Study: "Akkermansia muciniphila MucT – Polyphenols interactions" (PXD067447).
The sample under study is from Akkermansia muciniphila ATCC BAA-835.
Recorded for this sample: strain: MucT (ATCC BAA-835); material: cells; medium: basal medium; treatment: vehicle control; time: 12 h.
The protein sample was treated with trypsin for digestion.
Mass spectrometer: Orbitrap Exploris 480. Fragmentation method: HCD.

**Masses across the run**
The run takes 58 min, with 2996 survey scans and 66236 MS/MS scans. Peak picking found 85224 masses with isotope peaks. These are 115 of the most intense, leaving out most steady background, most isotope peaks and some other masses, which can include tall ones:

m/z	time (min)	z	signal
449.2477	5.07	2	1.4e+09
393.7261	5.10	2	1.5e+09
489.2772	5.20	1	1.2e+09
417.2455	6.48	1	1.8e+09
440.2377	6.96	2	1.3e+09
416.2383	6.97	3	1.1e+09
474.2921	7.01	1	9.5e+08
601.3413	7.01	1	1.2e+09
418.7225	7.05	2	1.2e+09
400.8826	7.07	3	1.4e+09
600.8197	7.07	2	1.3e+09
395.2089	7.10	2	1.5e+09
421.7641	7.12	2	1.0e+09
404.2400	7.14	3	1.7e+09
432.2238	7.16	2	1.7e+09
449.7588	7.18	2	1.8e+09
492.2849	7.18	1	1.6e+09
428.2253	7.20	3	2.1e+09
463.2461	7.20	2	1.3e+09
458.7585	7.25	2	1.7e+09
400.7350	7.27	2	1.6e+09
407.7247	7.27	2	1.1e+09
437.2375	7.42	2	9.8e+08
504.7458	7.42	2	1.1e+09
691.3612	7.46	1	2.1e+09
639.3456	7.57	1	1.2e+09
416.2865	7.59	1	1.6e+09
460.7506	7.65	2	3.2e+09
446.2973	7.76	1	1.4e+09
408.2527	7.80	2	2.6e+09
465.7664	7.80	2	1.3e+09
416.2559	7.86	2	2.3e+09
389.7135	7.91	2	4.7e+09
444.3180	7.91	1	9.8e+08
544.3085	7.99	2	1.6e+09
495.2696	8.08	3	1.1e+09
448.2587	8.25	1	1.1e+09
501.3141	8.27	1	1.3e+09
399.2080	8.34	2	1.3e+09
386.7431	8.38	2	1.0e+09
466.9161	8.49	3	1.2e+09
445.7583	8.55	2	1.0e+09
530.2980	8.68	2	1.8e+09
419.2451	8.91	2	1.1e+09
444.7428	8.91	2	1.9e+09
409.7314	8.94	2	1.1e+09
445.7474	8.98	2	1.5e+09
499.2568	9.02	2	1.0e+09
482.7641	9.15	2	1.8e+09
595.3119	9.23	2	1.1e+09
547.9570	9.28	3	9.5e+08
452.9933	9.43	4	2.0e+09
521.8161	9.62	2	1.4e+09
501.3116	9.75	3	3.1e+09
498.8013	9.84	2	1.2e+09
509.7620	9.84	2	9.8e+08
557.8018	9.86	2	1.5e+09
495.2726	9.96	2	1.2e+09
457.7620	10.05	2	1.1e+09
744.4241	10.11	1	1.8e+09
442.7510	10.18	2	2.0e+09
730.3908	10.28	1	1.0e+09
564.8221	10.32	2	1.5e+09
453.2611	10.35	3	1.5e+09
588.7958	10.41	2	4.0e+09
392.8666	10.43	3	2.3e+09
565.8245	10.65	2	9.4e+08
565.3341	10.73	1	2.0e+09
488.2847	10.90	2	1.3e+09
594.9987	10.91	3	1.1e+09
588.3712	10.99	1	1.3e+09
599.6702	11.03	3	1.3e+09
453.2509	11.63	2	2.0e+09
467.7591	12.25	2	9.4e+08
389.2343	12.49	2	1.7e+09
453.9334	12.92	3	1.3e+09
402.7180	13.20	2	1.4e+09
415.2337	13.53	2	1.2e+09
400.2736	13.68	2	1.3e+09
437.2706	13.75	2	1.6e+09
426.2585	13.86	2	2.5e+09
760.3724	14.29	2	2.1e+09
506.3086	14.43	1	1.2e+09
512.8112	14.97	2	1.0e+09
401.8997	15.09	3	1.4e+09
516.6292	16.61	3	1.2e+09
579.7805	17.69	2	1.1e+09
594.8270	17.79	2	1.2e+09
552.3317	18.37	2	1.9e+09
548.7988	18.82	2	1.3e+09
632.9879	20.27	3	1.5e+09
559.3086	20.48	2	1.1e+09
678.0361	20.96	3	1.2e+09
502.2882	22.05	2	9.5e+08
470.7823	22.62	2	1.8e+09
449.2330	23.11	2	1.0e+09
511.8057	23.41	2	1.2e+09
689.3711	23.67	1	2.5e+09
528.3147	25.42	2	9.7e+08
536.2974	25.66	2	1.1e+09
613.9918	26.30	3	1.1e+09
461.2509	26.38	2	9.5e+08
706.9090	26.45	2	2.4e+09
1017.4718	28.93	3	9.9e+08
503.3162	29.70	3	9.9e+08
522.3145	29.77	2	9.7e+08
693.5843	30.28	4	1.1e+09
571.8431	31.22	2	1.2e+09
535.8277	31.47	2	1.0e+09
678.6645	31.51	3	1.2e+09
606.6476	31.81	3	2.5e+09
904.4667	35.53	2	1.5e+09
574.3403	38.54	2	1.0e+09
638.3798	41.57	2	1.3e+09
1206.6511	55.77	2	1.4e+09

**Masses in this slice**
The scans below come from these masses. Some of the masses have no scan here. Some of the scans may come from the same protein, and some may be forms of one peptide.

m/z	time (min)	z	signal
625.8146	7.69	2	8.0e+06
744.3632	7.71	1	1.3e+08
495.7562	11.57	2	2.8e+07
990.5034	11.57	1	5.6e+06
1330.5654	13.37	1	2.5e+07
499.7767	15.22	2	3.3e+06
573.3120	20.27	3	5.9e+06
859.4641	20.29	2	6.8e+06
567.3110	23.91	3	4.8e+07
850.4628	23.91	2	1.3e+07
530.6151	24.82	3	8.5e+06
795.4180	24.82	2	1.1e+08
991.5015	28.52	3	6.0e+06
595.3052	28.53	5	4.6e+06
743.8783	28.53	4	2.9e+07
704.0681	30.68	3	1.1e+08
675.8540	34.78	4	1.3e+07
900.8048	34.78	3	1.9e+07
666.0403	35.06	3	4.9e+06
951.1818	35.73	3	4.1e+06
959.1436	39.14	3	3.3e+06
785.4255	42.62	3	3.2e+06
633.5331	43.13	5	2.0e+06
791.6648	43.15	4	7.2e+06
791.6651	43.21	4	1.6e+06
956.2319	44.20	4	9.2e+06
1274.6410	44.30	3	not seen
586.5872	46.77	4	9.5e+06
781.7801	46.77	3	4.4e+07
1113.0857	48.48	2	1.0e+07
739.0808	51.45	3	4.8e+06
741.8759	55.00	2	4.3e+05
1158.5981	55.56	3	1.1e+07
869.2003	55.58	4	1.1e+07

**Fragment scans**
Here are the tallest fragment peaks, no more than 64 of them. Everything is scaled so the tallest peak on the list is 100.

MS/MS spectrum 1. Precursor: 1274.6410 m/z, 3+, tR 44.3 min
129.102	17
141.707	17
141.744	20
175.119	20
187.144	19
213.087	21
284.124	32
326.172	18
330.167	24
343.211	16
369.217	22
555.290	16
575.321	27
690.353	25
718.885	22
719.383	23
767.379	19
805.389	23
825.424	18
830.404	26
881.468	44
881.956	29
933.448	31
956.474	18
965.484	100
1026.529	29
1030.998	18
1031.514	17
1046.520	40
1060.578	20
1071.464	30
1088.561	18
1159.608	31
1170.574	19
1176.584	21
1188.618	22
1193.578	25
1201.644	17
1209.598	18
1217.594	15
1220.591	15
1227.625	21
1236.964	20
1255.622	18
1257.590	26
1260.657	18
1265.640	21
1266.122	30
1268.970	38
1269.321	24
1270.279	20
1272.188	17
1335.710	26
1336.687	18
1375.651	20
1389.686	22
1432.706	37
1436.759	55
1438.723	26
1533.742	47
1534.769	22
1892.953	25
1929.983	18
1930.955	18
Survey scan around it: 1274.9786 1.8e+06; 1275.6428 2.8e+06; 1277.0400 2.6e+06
Peak identities: 965.484 -> y19 2+, 1436.759 -> b12, 1533.742 -> y15, 881.468 -> b15 2+, 1046.520 -> y10, 1268.970 -> p-NH3 3+, 1432.706 -> y14, 284.124 -> int. PAD, 1159.608 -> y11, 933.448 -> y9, 1266.122 -> b23-NH3 2+, 575.321 -> y6, 1335.710 -> b11, 1257.590 -> y12-NH3, 1892.953 -> b16, 1193.578 -> y23 2+, 690.353 -> y7, 330.167 -> b3, 805.389 -> y8, 719.383 -> b12 2+ iso1, 1188.618 -> b10, 718.885 -> b12 2+, 213.087 -> int. PD, 1265.640 -> b23-H2O 2+, 175.119 -> y1, 1060.578 -> b9, 187.144 -> a2, 767.379 -> y15 2+, 956.474 -> y19-H2O 2+, 1030.998 -> y20 2+, 1929.983 -> y19, 326.172 -> int. PDL, 1088.561 -> b19 2+, 343.211 -> y3-NH3
Candidates:
1) TLDLSFNRIQFTPDLMPADITGTDIIQDDSAGGKR (98%)
From: ATPase associated with various cellular activities AAA_3 (Amuc_2119, B2UPQ0)

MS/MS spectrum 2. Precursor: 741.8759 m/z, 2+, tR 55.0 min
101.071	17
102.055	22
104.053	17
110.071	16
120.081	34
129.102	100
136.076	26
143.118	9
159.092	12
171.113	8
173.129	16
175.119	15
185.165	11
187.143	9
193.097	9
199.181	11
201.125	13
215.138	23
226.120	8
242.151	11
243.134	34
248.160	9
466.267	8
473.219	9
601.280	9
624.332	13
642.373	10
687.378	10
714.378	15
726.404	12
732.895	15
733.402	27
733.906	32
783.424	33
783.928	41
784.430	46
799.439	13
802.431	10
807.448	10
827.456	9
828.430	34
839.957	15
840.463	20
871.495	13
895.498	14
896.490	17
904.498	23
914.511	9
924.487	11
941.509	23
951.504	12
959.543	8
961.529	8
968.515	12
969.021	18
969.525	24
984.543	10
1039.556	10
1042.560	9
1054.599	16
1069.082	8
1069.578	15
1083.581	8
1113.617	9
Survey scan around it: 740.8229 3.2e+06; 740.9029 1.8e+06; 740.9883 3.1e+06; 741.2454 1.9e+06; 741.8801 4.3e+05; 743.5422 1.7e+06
Peak identities: no assignments
Candidates: not identified

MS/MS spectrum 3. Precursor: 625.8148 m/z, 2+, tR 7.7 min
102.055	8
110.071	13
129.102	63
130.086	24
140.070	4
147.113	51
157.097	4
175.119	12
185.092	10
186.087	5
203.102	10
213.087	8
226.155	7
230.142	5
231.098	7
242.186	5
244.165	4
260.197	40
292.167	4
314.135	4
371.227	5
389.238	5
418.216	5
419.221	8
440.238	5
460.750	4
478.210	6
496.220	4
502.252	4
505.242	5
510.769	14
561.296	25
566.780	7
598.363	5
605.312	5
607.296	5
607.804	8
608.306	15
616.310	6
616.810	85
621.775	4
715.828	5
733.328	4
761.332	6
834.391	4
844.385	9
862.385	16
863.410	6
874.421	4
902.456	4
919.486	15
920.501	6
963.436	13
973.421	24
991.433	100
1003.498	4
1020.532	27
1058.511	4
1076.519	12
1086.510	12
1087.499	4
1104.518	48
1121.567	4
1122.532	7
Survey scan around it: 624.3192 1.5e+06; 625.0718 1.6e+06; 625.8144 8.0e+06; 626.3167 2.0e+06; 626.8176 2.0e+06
Peak identities: 991.433 -> b9, 616.810 -> p-H2O 2+, 129.102 -> y1-H2O, 147.113 -> y1, 1104.518 -> b10, 260.197 -> y2, 1020.532 -> y9, 561.296 -> y10 2+, 973.421 -> b9-H2O, 130.086 -> y1-NH3, 862.385 -> b8, 919.486 -> y8, 510.769 -> y9 2+, 963.436 -> a9, 1076.519 -> a10, 1086.510 -> b10-H2O, 203.102 -> a2, 844.385 -> b8-H2O, 213.087 -> b2-H2O, 102.055 -> a1, 231.098 -> b2, 371.227 -> y3-H2O, 242.186 -> y2-H2O, 389.238 -> y3, 605.312 -> y5, 314.135 -> b3-H2O, 1087.499 -> b10-NH3, 1121.567 -> y10, 1003.498 -> y9-NH3, 834.391 -> a8, 502.252 -> y9-NH3 2+, 496.220 -> b9 2+, 902.456 -> y8-NH3
Candidates:
1) ETTGTRSEELK (99%)
From: ATPase associated with various cellular activities AAA_3 (Amuc_2119, B2UPQ0)

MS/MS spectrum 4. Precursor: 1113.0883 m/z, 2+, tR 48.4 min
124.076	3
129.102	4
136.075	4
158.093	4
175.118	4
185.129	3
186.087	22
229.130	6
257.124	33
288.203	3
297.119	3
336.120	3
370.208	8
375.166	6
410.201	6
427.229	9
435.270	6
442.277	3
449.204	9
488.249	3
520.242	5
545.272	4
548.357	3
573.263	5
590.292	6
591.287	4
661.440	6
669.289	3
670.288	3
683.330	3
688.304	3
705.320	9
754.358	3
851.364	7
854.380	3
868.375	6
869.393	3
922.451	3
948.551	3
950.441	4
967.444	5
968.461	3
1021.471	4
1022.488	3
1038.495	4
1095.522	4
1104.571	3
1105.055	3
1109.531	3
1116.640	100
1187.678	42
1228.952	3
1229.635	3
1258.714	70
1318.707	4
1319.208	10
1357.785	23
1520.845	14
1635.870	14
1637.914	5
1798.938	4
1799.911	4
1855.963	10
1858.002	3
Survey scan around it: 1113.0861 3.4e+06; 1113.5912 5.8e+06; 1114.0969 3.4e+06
Peak identities: 1116.640 -> y10, 1258.714 -> y12, 1187.678 -> y11, 257.124 -> b3, 1357.785 -> y13, 186.087 -> b2, 1520.845 -> y14, 1635.870 -> y15, 1855.963 -> y17, 705.320 -> b7, 449.204 -> int. LGYD, 427.229 -> b5, 370.208 -> b4, 851.364 -> b8-NH3, 661.440 -> y5, 229.130 -> a3, 590.292 -> b6, 435.270 -> y3, 410.201 -> b5-NH3, 868.375 -> b8, 573.263 -> b6-NH3, 967.444 -> b9, 1038.495 -> b10, 175.118 -> y1, 136.075 -> immonium Y, 1798.938 -> y16, 1021.471 -> b10-NH3, 158.093 -> a2, 336.120 -> int. GYD, 1109.531 -> b11, 948.551 -> y8, 1104.571 -> p-NH3 2+, 548.357 -> y4, 288.203 -> y2, 185.129 -> int. AL
Candidates:
1) NAALGYDYVAAPASAELLFLR (99%)
From: Citramalate synthase (Amuc_2039, B2UP78)

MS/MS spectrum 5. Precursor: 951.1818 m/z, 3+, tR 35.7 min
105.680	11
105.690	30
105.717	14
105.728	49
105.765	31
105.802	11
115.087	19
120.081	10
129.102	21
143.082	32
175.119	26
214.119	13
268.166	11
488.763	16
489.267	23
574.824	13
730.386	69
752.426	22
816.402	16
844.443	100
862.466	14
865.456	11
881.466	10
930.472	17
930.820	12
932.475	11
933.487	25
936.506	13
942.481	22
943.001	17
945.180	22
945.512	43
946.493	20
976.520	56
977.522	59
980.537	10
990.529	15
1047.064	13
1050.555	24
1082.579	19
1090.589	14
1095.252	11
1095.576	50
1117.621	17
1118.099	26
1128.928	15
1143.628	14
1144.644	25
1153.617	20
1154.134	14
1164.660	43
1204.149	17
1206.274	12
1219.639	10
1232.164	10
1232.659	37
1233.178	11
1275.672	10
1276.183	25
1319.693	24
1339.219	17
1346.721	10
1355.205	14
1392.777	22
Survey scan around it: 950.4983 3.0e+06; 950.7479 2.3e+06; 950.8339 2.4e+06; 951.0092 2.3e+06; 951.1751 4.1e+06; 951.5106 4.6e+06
Peak identities: 844.443 -> b15 2+, 730.386 -> b13 2+, 977.522 -> b18-NH3 2+, 1164.660 -> y10, 945.512 -> p-NH3 3+, 143.082 -> b2, 175.119 -> y1, 1050.555 -> b19 2+, 752.426 -> y6, 945.180 -> p-H2O 3+, 1392.777 -> y12, 1153.617 -> y19-H2O 2+, 115.087 -> a2, 1339.219 -> b24 2+, 1154.134 -> y19-NH3 2+, 936.506 -> b17 2+, 1346.721 -> y23-NH3 2+, 980.537 -> y8, 881.466 -> y7
Candidates:
1) AALQGSYIVRREDIDAIVEPVLMHR (90%)
From: ATPase associated with various cellular activities AAA_3 (Amuc_2119, B2UPQ0)

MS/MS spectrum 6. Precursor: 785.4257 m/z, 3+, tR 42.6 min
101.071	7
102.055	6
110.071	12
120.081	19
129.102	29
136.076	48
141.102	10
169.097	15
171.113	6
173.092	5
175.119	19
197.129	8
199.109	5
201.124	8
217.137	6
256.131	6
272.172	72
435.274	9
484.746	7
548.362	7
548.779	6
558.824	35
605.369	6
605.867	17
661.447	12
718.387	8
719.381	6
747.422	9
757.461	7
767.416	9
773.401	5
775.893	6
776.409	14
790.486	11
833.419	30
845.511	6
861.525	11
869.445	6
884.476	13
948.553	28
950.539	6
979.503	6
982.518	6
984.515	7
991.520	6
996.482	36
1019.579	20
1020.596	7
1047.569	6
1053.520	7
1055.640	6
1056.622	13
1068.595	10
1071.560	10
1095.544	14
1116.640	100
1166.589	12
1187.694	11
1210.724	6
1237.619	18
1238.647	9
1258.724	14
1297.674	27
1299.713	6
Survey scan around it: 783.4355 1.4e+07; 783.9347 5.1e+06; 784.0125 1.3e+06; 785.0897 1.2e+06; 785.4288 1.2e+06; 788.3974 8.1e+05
Peak identities: 1116.640 -> y10, 136.076 -> immonium Y, 996.482 -> b9, 558.824 -> y10 2+, 833.419 -> b8, 948.553 -> y8, 1019.579 -> y9, 120.081 -> immonium F, 175.119 -> y1, 1237.619 -> b12, 169.097 -> int. AP, 1258.724 -> y12, 1095.544 -> b10, 1166.589 -> b11, 661.447 -> y5, 861.525 -> y7, 1187.694 -> y11, 790.486 -> y6, 141.102 -> int. AP-CO, 435.274 -> y3, 718.387 -> b7, 548.362 -> y4, 1047.569 -> y20-NH3 2+, 102.055 -> immonium E, 256.131 -> int. PAS, 171.113 -> int. LG, 773.401 -> b16-H2O 2+
Candidates:
1) KNAALGYDYVAAPASAELLFLR via the M+1 peak (99%)
From: Citramalate synthase (Amuc_2039, B2UP78)

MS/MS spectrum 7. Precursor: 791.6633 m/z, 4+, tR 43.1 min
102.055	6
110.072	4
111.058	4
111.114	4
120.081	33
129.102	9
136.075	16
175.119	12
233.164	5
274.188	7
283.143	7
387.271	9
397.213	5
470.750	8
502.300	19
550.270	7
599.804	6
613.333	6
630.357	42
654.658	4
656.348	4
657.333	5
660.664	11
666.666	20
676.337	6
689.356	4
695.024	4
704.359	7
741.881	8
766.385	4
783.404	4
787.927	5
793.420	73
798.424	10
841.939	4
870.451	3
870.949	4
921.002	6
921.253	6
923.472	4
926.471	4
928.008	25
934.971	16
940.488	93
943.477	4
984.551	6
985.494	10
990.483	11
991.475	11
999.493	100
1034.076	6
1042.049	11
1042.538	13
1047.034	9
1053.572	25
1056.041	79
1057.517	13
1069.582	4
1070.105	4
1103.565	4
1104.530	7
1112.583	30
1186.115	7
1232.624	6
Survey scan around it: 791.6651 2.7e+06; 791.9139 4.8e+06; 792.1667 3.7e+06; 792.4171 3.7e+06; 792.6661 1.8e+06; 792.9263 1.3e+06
Peak identities: 999.493 -> b18 2+, 940.488 -> y7, 1056.041 -> b19 2+, 793.420 -> y6, 630.357 -> y5, 120.081 -> immonium F, 1112.583 -> b20 2+, 1053.572 -> y8, 666.666 -> b18 3+, 502.300 -> y4, 934.971 -> b17 2+, 136.075 -> immonium Y, 175.119 -> y1, 990.483 -> b18-H2O 2+, 798.424 -> b14 2+, 387.271 -> y3, 1047.034 -> b19-H2O 2+, 741.881 -> b13 2+, 470.750 -> y7 2+, 704.359 -> b19 3+, 1186.115 -> b21 2+, 1104.530 -> b10, 274.188 -> y2, 613.333 -> y5-NH3, 102.055 -> a1, 676.337 -> b12-H2O 2+, 1232.624 -> b11, 397.213 -> y6 2+, 110.072 -> immonium H, 926.471 -> b24 3+, 870.949 -> b16 2+ iso1, 841.939 -> b15 2+, 923.472 -> y7-NH3, 1103.565 -> b20-H2O 2+, 870.451 -> b16 2+
Candidates:
1) ETTGTRSEELKHILSGEEIIFYQDLVR (99%)
From: ATPase associated with various cellular activities AAA_3 (Amuc_2119, B2UPQ0)

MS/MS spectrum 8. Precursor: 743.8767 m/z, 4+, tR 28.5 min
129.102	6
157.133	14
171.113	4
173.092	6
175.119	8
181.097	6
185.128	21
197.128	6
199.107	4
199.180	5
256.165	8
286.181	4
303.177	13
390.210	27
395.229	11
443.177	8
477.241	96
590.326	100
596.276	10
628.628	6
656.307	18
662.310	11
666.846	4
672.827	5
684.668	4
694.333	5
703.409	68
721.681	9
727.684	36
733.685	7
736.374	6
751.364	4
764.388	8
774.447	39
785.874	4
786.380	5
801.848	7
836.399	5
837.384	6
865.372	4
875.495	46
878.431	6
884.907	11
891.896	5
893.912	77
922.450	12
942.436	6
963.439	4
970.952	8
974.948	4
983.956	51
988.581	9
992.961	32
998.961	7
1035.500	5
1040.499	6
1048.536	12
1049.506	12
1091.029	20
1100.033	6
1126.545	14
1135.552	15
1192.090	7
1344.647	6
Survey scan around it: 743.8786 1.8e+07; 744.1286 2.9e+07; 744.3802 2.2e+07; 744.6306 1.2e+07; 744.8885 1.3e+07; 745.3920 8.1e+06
Peak identities: 590.326 -> y6, 477.241 -> y5, 893.912 -> b17 2+, 703.409 -> y7, 983.956 -> b19-H2O 2+, 875.495 -> y9, 774.447 -> y8, 992.961 -> b19 2+, 390.210 -> y4, 185.128 -> b2, 1091.029 -> b21-H2O 2+, 1135.552 -> b22 2+, 157.133 -> a2, 1126.545 -> b22-H2O 2+, 303.177 -> y3, 1049.506 -> b20 2+, 922.450 -> b9, 662.310 -> b19 3+, 884.907 -> b17-H2O 2+, 596.276 -> b17 3+, 988.581 -> y10, 256.165 -> b3, 175.119 -> y1, 443.177 -> int. PETD, 733.685 -> b21 3+, 1192.090 -> b23 2+, 173.092 -> int. TA, 1040.499 -> b20-H2O 2+, 1344.647 -> b13, 942.436 -> b18 2+, 1100.033 -> b21 2+, 181.097 -> int. TP-H2O, 628.628 -> b18 3+, 786.380 -> b15 2+ iso1, 836.399 -> b16 2+, 672.827 -> b13 2+, 199.107 -> int. TP, 785.874 -> b15 2+, 171.113 -> int. TP-CO
Candidates:
1) LAAFGSTHHPSHTPETDPTLTALISSGAR (99%)
From: Citramalate synthase (Amuc_2039, B2UP78)

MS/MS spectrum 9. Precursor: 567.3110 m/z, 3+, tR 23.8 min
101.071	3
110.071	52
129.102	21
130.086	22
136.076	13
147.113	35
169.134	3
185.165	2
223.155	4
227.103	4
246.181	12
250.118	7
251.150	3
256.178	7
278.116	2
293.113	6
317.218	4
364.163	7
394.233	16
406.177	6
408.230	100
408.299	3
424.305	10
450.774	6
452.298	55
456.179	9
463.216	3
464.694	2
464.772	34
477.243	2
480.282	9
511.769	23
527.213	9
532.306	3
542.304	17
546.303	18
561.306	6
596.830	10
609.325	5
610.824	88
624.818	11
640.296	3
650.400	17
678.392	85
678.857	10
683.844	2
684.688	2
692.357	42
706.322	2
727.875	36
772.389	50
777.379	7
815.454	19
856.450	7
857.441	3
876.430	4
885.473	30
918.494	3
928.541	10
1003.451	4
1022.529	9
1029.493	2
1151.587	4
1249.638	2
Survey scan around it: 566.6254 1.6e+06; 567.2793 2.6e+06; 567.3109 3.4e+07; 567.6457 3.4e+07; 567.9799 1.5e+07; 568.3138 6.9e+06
Peak identities: 408.230 -> b7 2+, 610.824 -> b10 2+, 678.392 -> b6, 452.298 -> b4, 110.071 -> immonium H, 772.389 -> y6, 692.357 -> b11 2+, 727.875 -> b12 2+, 147.113 -> y1, 464.772 -> b8 2+, 885.473 -> y7, 511.769 -> y8 2+, 130.086 -> y1-NH3, 129.102 -> y1-H2O, 815.454 -> b7, 546.303 -> b9 2+, 650.400 -> a6, 136.076 -> immonium Y, 246.181 -> y2, 624.818 -> y10 2+, 424.305 -> a4, 928.541 -> b8, 480.282 -> y4, 527.213 -> int. YEYA, 1022.529 -> y8, 456.179 -> int. YEY, 256.178 -> b2, 364.163 -> int. PEH, 561.306 -> p-H2O 3+, 293.113 -> int. YE, 609.325 -> y5, 223.155 -> int. HI-CO, 227.103 -> int. PE, 317.218 -> y3, 251.150 -> int. HI, 463.216 -> int. EYAV, 683.844 -> b11-NH3 2+, 477.243 -> int. PEHI
Candidates:
1) RVPVPEHIYEYAVK (99%)
From: ATPase associated with various cellular activities AAA_3 (Amuc_2119, B2UPQ0)

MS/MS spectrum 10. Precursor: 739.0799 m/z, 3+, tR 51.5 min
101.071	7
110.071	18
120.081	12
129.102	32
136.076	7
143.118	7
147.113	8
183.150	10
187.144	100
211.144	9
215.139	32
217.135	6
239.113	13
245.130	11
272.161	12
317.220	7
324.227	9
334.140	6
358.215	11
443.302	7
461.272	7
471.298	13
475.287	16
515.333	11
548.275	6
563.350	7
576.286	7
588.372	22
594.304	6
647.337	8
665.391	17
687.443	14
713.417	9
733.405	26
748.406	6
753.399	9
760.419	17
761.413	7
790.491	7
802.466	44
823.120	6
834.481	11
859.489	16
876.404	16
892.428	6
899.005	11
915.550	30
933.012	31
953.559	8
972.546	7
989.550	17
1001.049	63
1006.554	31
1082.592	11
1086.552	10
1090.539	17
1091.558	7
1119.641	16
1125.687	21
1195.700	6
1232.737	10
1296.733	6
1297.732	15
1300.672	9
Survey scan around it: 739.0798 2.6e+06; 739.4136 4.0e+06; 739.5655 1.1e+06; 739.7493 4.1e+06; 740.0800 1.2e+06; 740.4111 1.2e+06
Peak identities: 187.144 -> a2, 1001.049 -> y19 2+, 802.466 -> y8, 215.139 -> b2, 129.102 -> y1-H2O, 915.550 -> y9, 733.405 -> p-NH3 3+, 588.372 -> y6, 1125.687 -> y11, 1090.539 -> b10, 475.287 -> y5, 1297.732 -> y13, 687.443 -> y7, 120.081 -> immonium F, 272.161 -> b3, 899.005 -> y17 2+, 834.481 -> y16 2+, 183.150 -> int. PL-CO, 211.144 -> int. PL, 1300.672 -> b12, 324.227 -> int. PLL, 713.417 -> y14 2+, 147.113 -> y1, 972.546 -> y18 2+, 563.350 -> y11 2+, 317.220 -> y3, 594.304 -> b11 2+, 334.140 -> int. GFE, 548.275 -> b5
Candidates:
1) TLGFELEKGDPLLDVLSAAVK (99%)
From: Citramalate synthase (Amuc_2039, B2UP78)
Probably mixed in: HTLPEGLATTLEYFKGILGR (3+, m/z 739.41): 239.113 -> b2, 515.333 -> y5, 790.491 -> y7, 953.559 -> y8, 1082.592 -> y9, 1296.733 -> y11

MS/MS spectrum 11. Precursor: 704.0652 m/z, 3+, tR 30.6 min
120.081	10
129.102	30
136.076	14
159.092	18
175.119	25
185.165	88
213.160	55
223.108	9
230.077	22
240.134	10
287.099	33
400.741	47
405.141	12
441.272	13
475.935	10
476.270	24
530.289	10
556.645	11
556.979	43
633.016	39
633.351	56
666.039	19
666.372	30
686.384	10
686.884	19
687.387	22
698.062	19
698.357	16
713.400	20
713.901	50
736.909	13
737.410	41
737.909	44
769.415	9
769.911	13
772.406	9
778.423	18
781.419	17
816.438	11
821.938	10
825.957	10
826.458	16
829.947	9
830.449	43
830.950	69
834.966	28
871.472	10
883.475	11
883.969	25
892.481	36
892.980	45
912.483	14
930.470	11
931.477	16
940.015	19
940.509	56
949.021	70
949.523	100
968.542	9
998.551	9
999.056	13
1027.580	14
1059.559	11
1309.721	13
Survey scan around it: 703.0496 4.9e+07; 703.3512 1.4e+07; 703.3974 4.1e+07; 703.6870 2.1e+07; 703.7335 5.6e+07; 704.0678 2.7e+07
Peak identities: no assignments
Candidates: unidentified

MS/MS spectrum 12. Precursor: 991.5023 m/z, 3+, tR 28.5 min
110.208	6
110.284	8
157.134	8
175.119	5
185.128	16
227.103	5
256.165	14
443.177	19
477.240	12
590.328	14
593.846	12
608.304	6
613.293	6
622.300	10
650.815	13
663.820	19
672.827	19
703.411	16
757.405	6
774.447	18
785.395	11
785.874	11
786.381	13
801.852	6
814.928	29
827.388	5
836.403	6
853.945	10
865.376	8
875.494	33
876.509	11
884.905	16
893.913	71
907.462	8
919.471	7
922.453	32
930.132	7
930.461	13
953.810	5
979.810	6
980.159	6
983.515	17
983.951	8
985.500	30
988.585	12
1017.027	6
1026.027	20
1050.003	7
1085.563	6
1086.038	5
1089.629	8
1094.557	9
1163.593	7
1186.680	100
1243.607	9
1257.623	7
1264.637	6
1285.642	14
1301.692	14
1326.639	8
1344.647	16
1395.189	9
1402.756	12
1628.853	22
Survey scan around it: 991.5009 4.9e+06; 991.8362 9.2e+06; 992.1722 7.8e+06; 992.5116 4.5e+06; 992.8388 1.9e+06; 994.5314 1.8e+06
The same neutral mass as scan 8, in a different charge state and at about the same time. Recurring here: scan 8's b17 2+, y1, y5, y6, y7, y8, y9 and y10.
Peak identities: 1186.680 -> y12, 893.913 -> b17 2+, 875.494 -> y9, 922.453 -> b9, 985.500 -> p-H2O 3+, 814.928 -> y16 2+, 1628.853 -> y16, 1026.027 -> y20 2+, 443.177 -> int. PETD, 663.820 -> b13-H2O 2+, 672.827 -> b13 2+, 774.447 -> y8, 185.128 -> b2, 703.411 -> y7, 1344.647 -> b13, 884.905 -> b17-H2O 2+, 256.165 -> b3, 590.328 -> y6, 1285.642 -> y25 2+, 930.461 -> y27 3+ iso1, 786.381 -> b15 2+ iso1, 477.240 -> y5, 988.585 -> y10, 1402.756 -> y14, 593.846 -> y12 2+, 785.395 -> b8, 785.874 -> b15 2+, 622.300 -> b12 2+, 1243.607 -> b12, 1094.557 -> y21 2+, 983.951 -> b19-H2O 2+, 1326.639 -> b13-H2O, 157.134 -> a2, 1089.629 -> y11, 930.132 -> y27 3+, 613.293 -> b12-H2O 2+, 1017.027 -> y20-H2O 2+, 836.403 -> b16 2+, 757.405 -> y15-H2O 2+, 827.388 -> b16-H2O 2+, 1086.038 -> y21-NH3 2+, 175.119 -> y1, 953.810 -> y28 3+, 227.103 -> int. PE
Candidates:
1) LAAFGSTHHPSHTPETDPTLTALISSGAR (99%)
From: Citramalate synthase (Amuc_2039, B2UP78)

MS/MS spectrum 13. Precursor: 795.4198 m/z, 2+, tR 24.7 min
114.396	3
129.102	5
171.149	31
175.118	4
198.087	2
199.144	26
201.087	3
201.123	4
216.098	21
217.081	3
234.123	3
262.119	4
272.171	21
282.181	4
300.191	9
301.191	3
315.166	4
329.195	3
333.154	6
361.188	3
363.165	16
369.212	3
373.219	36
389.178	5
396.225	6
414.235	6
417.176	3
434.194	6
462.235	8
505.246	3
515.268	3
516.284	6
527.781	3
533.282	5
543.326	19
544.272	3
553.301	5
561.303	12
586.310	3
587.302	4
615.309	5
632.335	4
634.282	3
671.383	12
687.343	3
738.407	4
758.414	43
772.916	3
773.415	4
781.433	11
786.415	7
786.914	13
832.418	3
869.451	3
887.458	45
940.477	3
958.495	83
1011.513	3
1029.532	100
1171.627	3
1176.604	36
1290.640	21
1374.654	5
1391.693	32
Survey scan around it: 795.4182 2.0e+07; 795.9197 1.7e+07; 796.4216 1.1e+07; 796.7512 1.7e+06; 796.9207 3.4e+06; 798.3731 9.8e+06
Peak identities: 1029.532 -> y10, 958.495 -> y9, 887.458 -> y8, 758.414 -> y7, 373.219 -> y3, 1176.604 -> y11, 1391.693 -> y13, 171.149 -> a2, 199.144 -> b2, 272.171 -> y2, 216.098 -> int. TN, 1290.640 -> y12, 543.326 -> y5, 363.165 -> int. TNF, 786.914 -> p-H2O 2+ iso1, 561.303 -> b5, 671.383 -> y6, 300.191 -> b3, 462.235 -> int. VTNF, 786.415 -> p-H2O 2+, 396.225 -> b4-H2O, 414.235 -> b4, 333.154 -> int. NFA, 615.309 -> b6-NH3, 1374.654 -> y13-NH3, 315.166 -> int. VTN, 262.119 -> int. NF, 282.181 -> b3-H2O, 201.123 -> int. VT, 175.118 -> y1, 632.335 -> b6, 234.123 -> int. NF-CO, 544.272 -> b5-NH3, 1011.513 -> y10-H2O, 369.212 -> int. GITP, 940.477 -> y9-H2O, 201.087 -> int. AE, 515.268 -> y10 2+, 687.343 -> y13-H2O 2+, 217.081 -> int. ES, 869.451 -> y8-H2O, 832.418 -> b8, 198.087 -> int. TN-H2O
Candidates:
1) VVTNFAAESQGITPR (99%)
From: ATPase associated with various cellular activities AAA_3 (Amuc_2119, B2UPQ0)

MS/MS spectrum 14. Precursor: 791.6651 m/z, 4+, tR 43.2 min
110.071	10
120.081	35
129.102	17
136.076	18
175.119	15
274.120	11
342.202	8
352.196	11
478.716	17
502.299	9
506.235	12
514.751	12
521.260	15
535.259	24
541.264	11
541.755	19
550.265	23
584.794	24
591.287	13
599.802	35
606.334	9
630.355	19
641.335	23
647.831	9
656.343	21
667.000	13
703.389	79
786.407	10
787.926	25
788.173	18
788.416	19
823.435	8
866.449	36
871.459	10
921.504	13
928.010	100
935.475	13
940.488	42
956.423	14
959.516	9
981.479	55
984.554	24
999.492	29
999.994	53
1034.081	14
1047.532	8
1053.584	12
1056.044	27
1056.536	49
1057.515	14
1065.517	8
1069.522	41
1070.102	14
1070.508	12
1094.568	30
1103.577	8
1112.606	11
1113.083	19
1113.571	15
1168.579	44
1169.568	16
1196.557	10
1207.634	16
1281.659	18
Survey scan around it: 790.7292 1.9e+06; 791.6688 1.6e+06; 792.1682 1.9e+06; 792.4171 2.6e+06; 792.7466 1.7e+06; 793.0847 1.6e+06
The same precursor as scan 7 and at about the same time. Shared peaks include that scan's b18 2+, b19 2+, y1, y4, y5 and y7.
Peak identities: 999.994 -> b18 2+ iso1, 940.488 -> y7, 120.081 -> immonium F, 999.492 -> b18 2+, 1056.044 -> b19 2+, 630.355 -> y5, 136.076 -> immonium Y, 1207.634 -> y20-NH3 2+, 175.119 -> y1, 110.071 -> immonium H, 502.299 -> y4, 1103.577 -> b20-H2O 2+
Candidates:
1) ETTGTRSEELKHILSGEEIIFYQDLVR (60%)
From: ATPase associated with various cellular activities AAA_3 (Amuc_2119, B2UPQ0), if the peptide is right
Probably mixed in: IRQDQPDCLVLIDYPGFNLR (3+, m/z 792.42): 606.334 -> y5, 641.335 -> b5, 703.389 -> y6, 866.449 -> y7, 956.423 -> b8, 981.479 -> y8, 1094.568 -> y9, 1168.579 -> b10, 1281.659 -> b11

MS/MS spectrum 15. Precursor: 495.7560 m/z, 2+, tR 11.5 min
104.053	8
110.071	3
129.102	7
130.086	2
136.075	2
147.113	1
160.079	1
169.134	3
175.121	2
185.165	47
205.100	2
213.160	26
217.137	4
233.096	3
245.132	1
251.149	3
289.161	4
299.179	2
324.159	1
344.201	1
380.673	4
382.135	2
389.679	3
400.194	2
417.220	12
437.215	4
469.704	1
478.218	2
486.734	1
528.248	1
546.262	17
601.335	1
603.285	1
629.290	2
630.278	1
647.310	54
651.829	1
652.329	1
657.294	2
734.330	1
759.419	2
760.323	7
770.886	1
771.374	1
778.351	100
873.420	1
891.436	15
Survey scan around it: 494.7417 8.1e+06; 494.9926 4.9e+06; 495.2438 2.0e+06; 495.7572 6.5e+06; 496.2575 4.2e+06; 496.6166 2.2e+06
Peak identities: 778.351 -> y7, 647.310 -> y6, 185.165 -> a2, 213.160 -> b2, 546.262 -> y5, 891.436 -> y8, 417.220 -> y4, 104.053 -> immonium M, 289.161 -> y3, 437.215 -> y8-H2O 2+, 380.673 -> y7-H2O 2+, 217.137 -> int. LM-CO, 389.679 -> y7 2+, 233.096 -> int. MT, 205.100 -> int. MT-CO, 175.121 -> y1, 400.194 -> y4-NH3, 630.278 -> y6-NH3, 245.132 -> int. LM, 344.201 -> b3, 528.248 -> y5-H2O, 873.420 -> y8-H2O, 324.159 -> y6 2+
Candidates:
1) VLMTEQGGR (99%)
From: Citramalate synthase (Amuc_2039, B2UP78)

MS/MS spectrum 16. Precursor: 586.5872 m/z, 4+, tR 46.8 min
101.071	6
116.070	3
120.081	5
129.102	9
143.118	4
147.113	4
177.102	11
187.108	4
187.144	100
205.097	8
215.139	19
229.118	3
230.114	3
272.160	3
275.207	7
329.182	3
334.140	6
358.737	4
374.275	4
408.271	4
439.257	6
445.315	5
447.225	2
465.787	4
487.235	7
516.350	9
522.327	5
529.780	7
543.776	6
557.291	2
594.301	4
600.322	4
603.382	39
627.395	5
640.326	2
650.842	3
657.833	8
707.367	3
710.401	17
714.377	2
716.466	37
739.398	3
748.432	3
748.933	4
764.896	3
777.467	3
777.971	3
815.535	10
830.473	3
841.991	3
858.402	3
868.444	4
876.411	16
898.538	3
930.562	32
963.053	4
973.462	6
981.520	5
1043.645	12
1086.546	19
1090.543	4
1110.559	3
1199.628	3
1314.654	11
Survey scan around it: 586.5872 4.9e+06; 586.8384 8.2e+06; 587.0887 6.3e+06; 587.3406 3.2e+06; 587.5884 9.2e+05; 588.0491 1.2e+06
Against scan 10, the neutral mass is about 128.10 Da heavier. Recurring here: that scan's b2, b3, b10, b11 2+ and y1. Moved by the same mass: scan 10's y3 to 445.315 (y4 here), y5 to 603.382 (y6 here), y6 to 716.466 (y7 here), y7 to 815.535 (y8 here), y8 to 930.562 (y9 here).
Peak identities: 187.144 -> a2, 603.382 -> y6, 716.466 -> y7, 930.562 -> y9, 215.139 -> b2, 710.401 -> y20 3+, 1043.645 -> y10, 177.102 -> int. GF-CO, 815.535 -> y8, 516.350 -> y5, 129.102 -> y1-H2O, 205.097 -> int. GF, 275.207 -> y2, 439.257 -> int. DPLL, 334.140 -> int. GFE, 120.081 -> immonium F, 445.315 -> y4, 627.395 -> y12 2+, 522.327 -> y10 2+, 1090.543 -> b10, 594.301 -> b11 2+, 147.113 -> y1, 963.053 -> y18 2+, 374.275 -> y3, 408.271 -> y8 2+, 465.787 -> y9 2+, 358.737 -> y7 2+, 764.896 -> b14 2+, 898.538 -> y17 2+, 841.991 -> y16 2+, 229.118 -> int. LD, 272.160 -> b3, 777.971 -> y15 2+ iso1, 650.842 -> b12 2+, 329.182 -> int. SAAV, 230.114 -> int. SAA, 777.467 -> y15 2+, 447.225 -> int. LGFE
Candidates:
1) TLGFELEKGDPLLDVLSAAVKK (99%)
From: Citramalate synthase (Amuc_2039, B2UP78)

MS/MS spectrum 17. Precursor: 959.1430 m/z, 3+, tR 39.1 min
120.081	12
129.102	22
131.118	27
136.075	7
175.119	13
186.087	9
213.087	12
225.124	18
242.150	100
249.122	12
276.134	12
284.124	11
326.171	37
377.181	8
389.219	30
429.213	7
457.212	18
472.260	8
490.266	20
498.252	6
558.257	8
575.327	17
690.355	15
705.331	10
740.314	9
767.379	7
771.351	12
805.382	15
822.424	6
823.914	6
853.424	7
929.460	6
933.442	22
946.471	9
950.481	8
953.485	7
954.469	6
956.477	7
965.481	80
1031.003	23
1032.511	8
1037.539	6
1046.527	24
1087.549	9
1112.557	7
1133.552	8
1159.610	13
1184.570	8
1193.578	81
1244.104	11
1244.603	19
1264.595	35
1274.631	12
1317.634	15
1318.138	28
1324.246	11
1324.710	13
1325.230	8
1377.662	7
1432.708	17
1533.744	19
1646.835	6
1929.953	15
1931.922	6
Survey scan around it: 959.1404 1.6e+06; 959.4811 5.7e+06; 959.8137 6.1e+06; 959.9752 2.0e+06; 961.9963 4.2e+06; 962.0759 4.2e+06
Against scan 1, this peptide measures about 946.49 Da lighter. Shared peaks include scan 1's y11, y14, y15, y15 2+, y19, y19 2+, y20 2+ and y23 2+. Moved by the same mass: scan 1's b11 to 389.219 (b3 here), b12 to 490.266 (b4 here), b16 to 946.471 (b8 here).
Peak identities: 242.150 -> b2, 1193.578 -> y23 2+, 965.481 -> y19 2+, 326.171 -> int. PDL, 389.219 -> b3, 1318.138 -> y25 2+ iso1, 1046.527 -> y10, 1031.003 -> y20 2+, 933.442 -> y9, 490.266 -> b4, 1244.603 -> y24 2+ iso1, 1533.744 -> y15, 457.212 -> int. PDLM, 225.124 -> b2-NH3, 575.327 -> y6, 1432.708 -> y14, 1317.634 -> y25 2+, 690.355 -> y7, 1929.953 -> y19, 805.382 -> y8, 1159.610 -> y11, 175.119 -> y1, 249.122 -> int. FT, 1274.631 -> y12, 213.087 -> int. PD, 276.134 -> int. QF, 120.081 -> immonium F, 284.124 -> int. PAD, 1244.104 -> y24 2+, 1087.549 -> y21 2+, 186.087 -> int. AGG, 946.471 -> b8, 472.260 -> b4-H2O, 377.181 -> int. QFT, 1184.570 -> y23-H2O 2+, 767.379 -> y15 2+, 956.477 -> y19-H2O 2+, 823.914 -> y16 2+, 1646.835 -> y16
Candidates:
1) IQFTPDLMPADITGTDIIQDDSAGGKR (99%)
From: ATPase associated with various cellular activities AAA_3 (Amuc_2119, B2UPQ0)

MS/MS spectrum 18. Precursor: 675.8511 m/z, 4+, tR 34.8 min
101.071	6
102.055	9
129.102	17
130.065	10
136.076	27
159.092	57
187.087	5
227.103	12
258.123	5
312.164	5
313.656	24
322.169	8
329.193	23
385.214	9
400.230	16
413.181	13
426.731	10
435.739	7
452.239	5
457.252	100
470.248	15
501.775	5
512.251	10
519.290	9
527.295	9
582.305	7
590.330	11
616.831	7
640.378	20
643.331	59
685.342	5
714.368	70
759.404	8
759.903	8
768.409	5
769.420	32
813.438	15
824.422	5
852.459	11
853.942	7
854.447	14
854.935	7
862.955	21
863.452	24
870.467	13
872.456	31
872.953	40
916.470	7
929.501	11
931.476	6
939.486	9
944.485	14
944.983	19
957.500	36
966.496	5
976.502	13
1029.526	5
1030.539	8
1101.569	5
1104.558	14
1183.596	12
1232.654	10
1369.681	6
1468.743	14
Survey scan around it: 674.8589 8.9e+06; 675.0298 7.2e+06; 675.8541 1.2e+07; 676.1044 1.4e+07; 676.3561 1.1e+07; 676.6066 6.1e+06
Peak identities: 457.252 -> y5, 714.368 -> y7, 643.331 -> y6, 159.092 -> immonium W, 872.953 -> y15 2+ iso1, 957.500 -> b9, 769.420 -> b7, 872.456 -> y15 2+, 136.076 -> immonium Y, 863.452 -> y15-H2O 2+, 313.656 -> y6-NH3 2+, 329.193 -> b3, 862.955 -> b15 2+, 640.378 -> b6, 944.983 -> b16 2+ iso1, 400.230 -> y4, 813.438 -> y8, 470.248 -> b9-H2O 2+, 1104.558 -> y10, 854.447 -> b15-NH3 2+, 944.485 -> b16 2+, 1468.743 -> b13, 870.467 -> b8, 413.181 -> int. PEW, 976.502 -> y9, 1183.596 -> b11, 227.103 -> int. PE, 929.501 -> a9, 852.459 -> b8-H2O, 426.731 -> b8-H2O 2+, 1232.654 -> y11, 512.251 -> int. PEWV, 385.214 -> b7 2+, 102.055 -> immonium E, 939.486 -> b9-H2O, 519.290 -> int. VKQY, 527.295 -> b5, 759.903 -> y13 2+ iso1, 322.169 -> y6 2+, 759.404 -> y13 2+, 853.942 -> b15-H2O 2+, 435.739 -> b8 2+, 616.831 -> y11 2+, 1369.681 -> b12, 101.071 -> immonium Q, 966.496 -> y17 2+, 258.123 -> int. AW, 685.342 -> b12 2+, 312.164 -> b3-NH3, 768.409 -> int. PEWVKQ
Candidates:
1) ATRPTLETSPEWVKQYVAWGAGPR (99%)
From: ATPase associated with various cellular activities AAA_3 (Amuc_2119, B2UPQ0)

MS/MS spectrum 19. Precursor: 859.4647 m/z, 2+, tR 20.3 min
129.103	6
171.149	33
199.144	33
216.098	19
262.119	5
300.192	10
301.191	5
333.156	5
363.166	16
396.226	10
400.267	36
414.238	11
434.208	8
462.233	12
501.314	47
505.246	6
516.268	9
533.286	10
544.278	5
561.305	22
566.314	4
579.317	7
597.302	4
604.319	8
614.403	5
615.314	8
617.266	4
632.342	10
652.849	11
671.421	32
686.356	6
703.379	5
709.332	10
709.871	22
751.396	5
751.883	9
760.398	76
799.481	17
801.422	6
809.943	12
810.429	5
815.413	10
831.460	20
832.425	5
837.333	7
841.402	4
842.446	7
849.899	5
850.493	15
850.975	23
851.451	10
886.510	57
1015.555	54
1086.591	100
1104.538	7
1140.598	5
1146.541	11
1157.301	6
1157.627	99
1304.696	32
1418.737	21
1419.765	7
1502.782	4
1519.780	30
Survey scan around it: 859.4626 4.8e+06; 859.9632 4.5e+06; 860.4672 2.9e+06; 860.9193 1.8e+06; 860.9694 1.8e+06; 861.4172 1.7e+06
Relative to scan 13, this peptide measures about 128.09 Da heavier. Shared peaks include scan 13's b2, b3, b4, b5, b6 and b8. Shifted by that mass: that scan's y2 to 400.267 (y3 here), y3 to 501.314 (y4 here), y5 to 671.421 (y6 here), y6 to 799.481 (y7 here), y7 to 886.510 (y8 here).
Peak identities: 1086.591 -> y10, 1157.627 -> y11, 760.398 -> y14 2+, 886.510 -> y8, 1015.555 -> y9, 501.314 -> y4, 400.267 -> y3, 199.144 -> b2, 171.149 -> a2, 671.421 -> y6, 1304.696 -> y12, 1519.780 -> y14, 561.305 -> b5, 709.871 -> y13 2+, 1418.737 -> y13, 216.098 -> int. TN, 799.481 -> y7, 363.166 -> int. TNF, 462.233 -> int. VTNF, 652.849 -> y12 2+, 414.238 -> b4, 632.342 -> b6, 300.192 -> b3, 396.226 -> b4-H2O, 751.883 -> y14-NH3 2+, 615.314 -> b6-NH3, 579.317 -> y11 2+, 1104.538 -> b11, 686.356 -> b7-NH3, 129.103 -> y1-H2O, 801.422 -> y15-NH3 2+, 751.396 -> y14-H2O 2+, 703.379 -> b7, 614.403 -> y5, 333.156 -> int. NFA, 544.278 -> b5-NH3, 1140.598 -> y11-NH3, 832.425 -> b8, 262.119 -> int. NF
Candidates:
1) VVTNFAAESQGITPRK (99%)
From: ATPase associated with various cellular activities AAA_3 (Amuc_2119, B2UPQ0)

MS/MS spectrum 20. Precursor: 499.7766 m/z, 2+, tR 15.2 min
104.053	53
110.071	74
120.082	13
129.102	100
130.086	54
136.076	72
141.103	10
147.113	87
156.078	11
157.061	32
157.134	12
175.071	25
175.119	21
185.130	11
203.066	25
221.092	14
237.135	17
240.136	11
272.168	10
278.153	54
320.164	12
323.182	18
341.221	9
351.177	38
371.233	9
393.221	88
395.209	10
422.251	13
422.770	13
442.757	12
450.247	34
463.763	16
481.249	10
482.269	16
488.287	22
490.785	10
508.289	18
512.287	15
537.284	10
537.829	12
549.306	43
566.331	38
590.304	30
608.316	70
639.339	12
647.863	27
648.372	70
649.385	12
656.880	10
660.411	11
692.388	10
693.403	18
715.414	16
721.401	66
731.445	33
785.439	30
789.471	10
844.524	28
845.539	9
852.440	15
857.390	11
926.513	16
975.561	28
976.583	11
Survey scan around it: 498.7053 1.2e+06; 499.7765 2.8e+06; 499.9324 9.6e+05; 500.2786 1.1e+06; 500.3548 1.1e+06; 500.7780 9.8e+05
Peak identities: 129.102 -> y1-H2O, 393.221 -> y7 2+, 147.113 -> y1, 110.071 -> immonium H, 608.316 -> b7, 648.372 -> y6, 721.401 -> b8, 130.086 -> y1-NH3, 278.153 -> y2, 104.053 -> immonium M, 549.306 -> y5, 351.177 -> b4, 450.247 -> b5, 785.439 -> y7, 590.304 -> b7-H2O, 323.182 -> a4, 693.403 -> a8, 237.135 -> int. VH, 852.440 -> b9, 422.251 -> a5, 442.757 -> y8 2+, 157.134 -> int. AI-CO, 185.130 -> int. AI, 537.284 -> b6
Candidates:
1) GGVHVSAIMK (99%)
From: Citramalate synthase (Amuc_2039, B2UP78)

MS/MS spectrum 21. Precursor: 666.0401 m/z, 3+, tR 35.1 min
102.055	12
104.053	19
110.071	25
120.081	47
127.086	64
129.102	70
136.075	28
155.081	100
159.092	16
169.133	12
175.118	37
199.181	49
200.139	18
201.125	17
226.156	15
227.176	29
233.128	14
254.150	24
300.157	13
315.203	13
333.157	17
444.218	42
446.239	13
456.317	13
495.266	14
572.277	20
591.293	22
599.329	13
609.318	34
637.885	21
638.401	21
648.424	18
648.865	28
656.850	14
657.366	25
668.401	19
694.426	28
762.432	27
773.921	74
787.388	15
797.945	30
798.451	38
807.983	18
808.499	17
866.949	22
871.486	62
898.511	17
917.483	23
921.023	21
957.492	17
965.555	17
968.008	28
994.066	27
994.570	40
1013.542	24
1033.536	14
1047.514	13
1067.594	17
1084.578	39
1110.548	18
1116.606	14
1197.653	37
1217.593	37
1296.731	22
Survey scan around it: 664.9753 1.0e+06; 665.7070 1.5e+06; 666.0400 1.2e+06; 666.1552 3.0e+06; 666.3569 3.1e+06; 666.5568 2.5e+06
Peak identities: 155.081 -> b2, 129.102 -> y1-H2O, 127.086 -> a2, 871.486 -> y16 2+, 120.081 -> immonium F, 1084.578 -> y10, 798.451 -> b8, 1197.653 -> y11, 797.945 -> y15 2+, 648.865 -> y12 2+, 762.432 -> y14 2+, 1013.542 -> y9, 254.150 -> b3, 1296.731 -> y12, 921.023 -> y17 2+, 200.139 -> y2-H2O, 898.511 -> y8, 965.555 -> b10-NH3, 333.157 -> int. FAN, 201.125 -> y2-NH3, 226.156 -> a3, 300.157 -> int. LAD, 315.203 -> y3, 599.329 -> y11 2+, 446.239 -> int. FANI, 102.055 -> immonium E
Candidates:
1) GPVFANIVLADEINRAPAK via the M+1 peak (99%)
From: ATPase associated with various cellular activities AAA_3 (Amuc_2119, B2UPQ0)

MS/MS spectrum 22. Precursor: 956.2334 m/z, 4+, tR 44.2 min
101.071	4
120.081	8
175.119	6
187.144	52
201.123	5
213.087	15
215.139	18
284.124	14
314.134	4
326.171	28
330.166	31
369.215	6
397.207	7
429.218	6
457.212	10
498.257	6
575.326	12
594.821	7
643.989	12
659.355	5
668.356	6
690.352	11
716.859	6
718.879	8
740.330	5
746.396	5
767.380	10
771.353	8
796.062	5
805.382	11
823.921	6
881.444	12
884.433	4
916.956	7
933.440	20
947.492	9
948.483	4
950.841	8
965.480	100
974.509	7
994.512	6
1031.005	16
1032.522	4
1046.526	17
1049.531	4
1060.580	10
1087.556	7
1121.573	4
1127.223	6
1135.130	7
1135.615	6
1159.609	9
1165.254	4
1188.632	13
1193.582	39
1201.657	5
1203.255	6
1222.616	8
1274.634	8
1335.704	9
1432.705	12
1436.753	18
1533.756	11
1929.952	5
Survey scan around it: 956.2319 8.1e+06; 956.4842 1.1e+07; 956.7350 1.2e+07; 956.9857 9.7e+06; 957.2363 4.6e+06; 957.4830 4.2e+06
Same neutral mass as scan 1, at another charge and at about the same time. Recurring here: that scan's y11, y14, y15, y15 2+, y19, y19 2+, y20 2+ and y23 2+.
Peak identities: 965.480 -> y19 2+, 187.144 -> a2, 1193.582 -> y23 2+, 330.166 -> b3, 326.171 -> int. PDL, 933.440 -> y9, 1436.753 -> b12, 215.139 -> b2, 1046.526 -> y10, 1031.005 -> y20 2+, 213.087 -> int. PD, 284.124 -> int. PAD, 1188.632 -> b10, 643.989 -> y19 3+, 1432.705 -> y14, 575.326 -> y6, 1533.756 -> y15, 805.382 -> y8, 690.352 -> y7, 767.380 -> y15 2+, 457.212 -> int. PDLM, 1060.580 -> b9, 1159.609 -> y11, 947.492 -> b8, 1335.704 -> b11, 120.081 -> immonium F, 718.879 -> b12 2+, 1274.634 -> y12, 397.207 -> int. PADI, 594.821 -> b10 2+, 916.956 -> y18 2+, 668.356 -> b11 2+, 716.859 -> y14 2+, 498.257 -> int. PADIT, 175.119 -> y1, 1127.223 -> y31 3+, 823.921 -> y16 2+, 1203.255 -> y33 3+, 659.355 -> b11-H2O 2+, 796.062 -> y23 3+, 1929.952 -> y19, 201.123 -> int. LS, 314.134 -> int. TPD, 101.071 -> immonium Q
Candidates:
1) TLDLSFNRIQFTPDLMPADITGTDIIQDDSAGGKR (99%)
From: ATPase associated with various cellular activities AAA_3 (Amuc_2119, B2UPQ0)

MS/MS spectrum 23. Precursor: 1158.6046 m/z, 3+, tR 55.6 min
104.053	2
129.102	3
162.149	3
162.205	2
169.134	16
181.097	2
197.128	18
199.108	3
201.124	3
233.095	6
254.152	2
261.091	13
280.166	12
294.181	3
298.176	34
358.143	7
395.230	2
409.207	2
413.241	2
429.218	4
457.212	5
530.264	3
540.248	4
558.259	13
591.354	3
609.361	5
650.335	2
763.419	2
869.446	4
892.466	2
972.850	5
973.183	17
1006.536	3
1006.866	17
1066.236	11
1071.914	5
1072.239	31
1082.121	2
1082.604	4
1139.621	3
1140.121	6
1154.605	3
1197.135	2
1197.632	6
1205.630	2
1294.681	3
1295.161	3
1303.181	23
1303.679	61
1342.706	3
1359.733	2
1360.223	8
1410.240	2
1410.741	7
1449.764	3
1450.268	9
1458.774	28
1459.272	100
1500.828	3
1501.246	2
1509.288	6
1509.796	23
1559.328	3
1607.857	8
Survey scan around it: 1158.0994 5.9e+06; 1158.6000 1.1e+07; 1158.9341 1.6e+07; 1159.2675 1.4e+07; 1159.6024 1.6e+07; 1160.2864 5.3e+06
Peak identities: 1303.679 -> y24 2+ iso1, 298.176 -> int. PVT, 1458.774 -> y27 2+, 1303.181 -> y24 2+, 261.091 -> b2, 558.259 -> b5, 280.166 -> int. PVT-H2O, 1450.268 -> y27-NH3 2+, 1410.741 -> y26 2+ iso1, 358.143 -> b3, 1197.632 -> y22 2+ iso1, 1140.121 -> y21 2+ iso1, 1509.288 -> y28 2+, 233.095 -> a2, 609.361 -> int. PVTPTL, 457.212 -> b4, 869.446 -> b8, 540.248 -> b5-H2O, 429.218 -> a4, 1139.621 -> y21 2+, 129.102 -> y1-H2O, 530.264 -> a5, 1449.764 -> y27-H2O 2+, 413.241 -> int. TPTL, 650.335 -> y6, 1410.240 -> y26 2+, 395.230 -> int. PVTP, 1197.135 -> y22 2+, 763.419 -> y7, 104.053 -> immonium M, 892.466 -> y8
Candidates:
1) MEPVTPTLPDDDVAAIDRLGAIYKELSSELSK (90%)
From: ATPase associated with various cellular activities AAA_3 (Amuc_2119, B2UPQ0)

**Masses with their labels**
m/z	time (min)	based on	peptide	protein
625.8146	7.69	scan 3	ETTGTRSEELK	ATPase associated with various cellular activities AAA_3 (B2UPQ0)
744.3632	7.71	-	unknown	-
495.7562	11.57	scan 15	VLMTEQGGR	Citramalate synthase (B2UP78)
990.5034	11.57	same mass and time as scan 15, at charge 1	VLMTEQGGR	Citramalate synthase (B2UP78)
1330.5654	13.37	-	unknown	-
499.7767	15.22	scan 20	GGVHVSAIMK	Citramalate synthase (B2UP78)
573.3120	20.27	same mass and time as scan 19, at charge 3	VVTNFAAESQGITPRK	ATPase associated with various cellular activities AAA_3 (B2UPQ0)
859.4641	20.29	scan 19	VVTNFAAESQGITPRK	ATPase associated with various cellular activities AAA_3 (B2UPQ0)
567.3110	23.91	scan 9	RVPVPEHIYEYAVK	ATPase associated with various cellular activities AAA_3 (B2UPQ0)
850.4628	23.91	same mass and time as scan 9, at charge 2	RVPVPEHIYEYAVK	ATPase associated with various cellular activities AAA_3 (B2UPQ0)
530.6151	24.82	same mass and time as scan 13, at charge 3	VVTNFAAESQGITPR	ATPase associated with various cellular activities AAA_3 (B2UPQ0)
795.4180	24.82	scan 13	VVTNFAAESQGITPR	ATPase associated with various cellular activities AAA_3 (B2UPQ0)
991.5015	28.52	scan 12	LAAFGSTHHPSHTPETDPTLTALISSGAR	Citramalate synthase (B2UP78)
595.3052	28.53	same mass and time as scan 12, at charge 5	LAAFGSTHHPSHTPETDPTLTALISSGAR	Citramalate synthase (B2UP78)
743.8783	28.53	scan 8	LAAFGSTHHPSHTPETDPTLTALISSGAR	Citramalate synthase (B2UP78)
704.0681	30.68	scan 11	unknown	-
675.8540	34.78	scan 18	ATRPTLETSPEWVKQYVAWGAGPR	ATPase associated with various cellular activities AAA_3 (B2UPQ0)
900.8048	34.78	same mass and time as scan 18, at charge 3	ATRPTLETSPEWVKQYVAWGAGPR	ATPase associated with various cellular activities AAA_3 (B2UPQ0)
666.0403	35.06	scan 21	GPVFANIVLADEINRAPAK via the M+1 peak	ATPase associated with various cellular activities AAA_3 (B2UPQ0)
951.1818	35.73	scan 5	AALQGSYIVRREDIDAIVEPVLMHR	ATPase associated with various cellular activities AAA_3 (B2UPQ0)
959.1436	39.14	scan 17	IQFTPDLMPADITGTDIIQDDSAGGKR	ATPase associated with various cellular activities AAA_3 (B2UPQ0)
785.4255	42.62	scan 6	KNAALGYDYVAAPASAELLFLR via the M+1 peak	Citramalate synthase (B2UP78)
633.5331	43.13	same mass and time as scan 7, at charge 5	ETTGTRSEELKHILSGEEIIFYQDLVR	ATPase associated with various cellular activities AAA_3 (B2UPQ0)
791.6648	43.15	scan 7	ETTGTRSEELKHILSGEEIIFYQDLVR	ATPase associated with various cellular activities AAA_3 (B2UPQ0)
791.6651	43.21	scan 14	ETTGTRSEELKHILSGEEIIFYQDLVR (uncertain)	ATPase associated with various cellular activities AAA_3 (B2UPQ0), if the peptide is right
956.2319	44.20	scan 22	TLDLSFNRIQFTPDLMPADITGTDIIQDDSAGGKR	ATPase associated with various cellular activities AAA_3 (B2UPQ0)
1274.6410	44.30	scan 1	TLDLSFNRIQFTPDLMPADITGTDIIQDDSAGGKR	ATPase associated with various cellular activities AAA_3 (B2UPQ0)
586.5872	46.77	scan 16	TLGFELEKGDPLLDVLSAAVKK	Citramalate synthase (B2UP78)
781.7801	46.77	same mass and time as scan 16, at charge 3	TLGFELEKGDPLLDVLSAAVKK	Citramalate synthase (B2UP78)
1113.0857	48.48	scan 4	NAALGYDYVAAPASAELLFLR	Citramalate synthase (B2UP78)
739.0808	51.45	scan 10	TLGFELEKGDPLLDVLSAAVK	Citramalate synthase (B2UP78)
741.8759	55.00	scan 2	unknown	-
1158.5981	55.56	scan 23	MEPVTPTLPDDDVAAIDRLGAIYKELSSELSK	ATPase associated with various cellular activities AAA_3 (B2UPQ0)
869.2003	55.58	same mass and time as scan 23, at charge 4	MEPVTPTLPDDDVAAIDRLGAIYKELSSELSK	ATPase associated with various cellular activities AAA_3 (B2UPQ0)

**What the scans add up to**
- Scans 1, 3, 5, 7, 9, 13, 17, 18, 19, 21, 22 and 23: 11 peptides of ATPase associated with various cellular activities AAA_3 (Amuc_2119, B2UPQ0). These scans cover residues 1-32, 74-108, 115-133, 205-245, 249-272 and 285-325 of its 334 residues. Scan 14 may belong here too.
- Scans 4, 6, 8, 10, 12, 15, 16 and 20: 7 peptides of Citramalate synthase (Amuc_2039, B2UP78). These scans cover residues 71-99, 302-311, 330-338 and 347-389 of its 544 residues.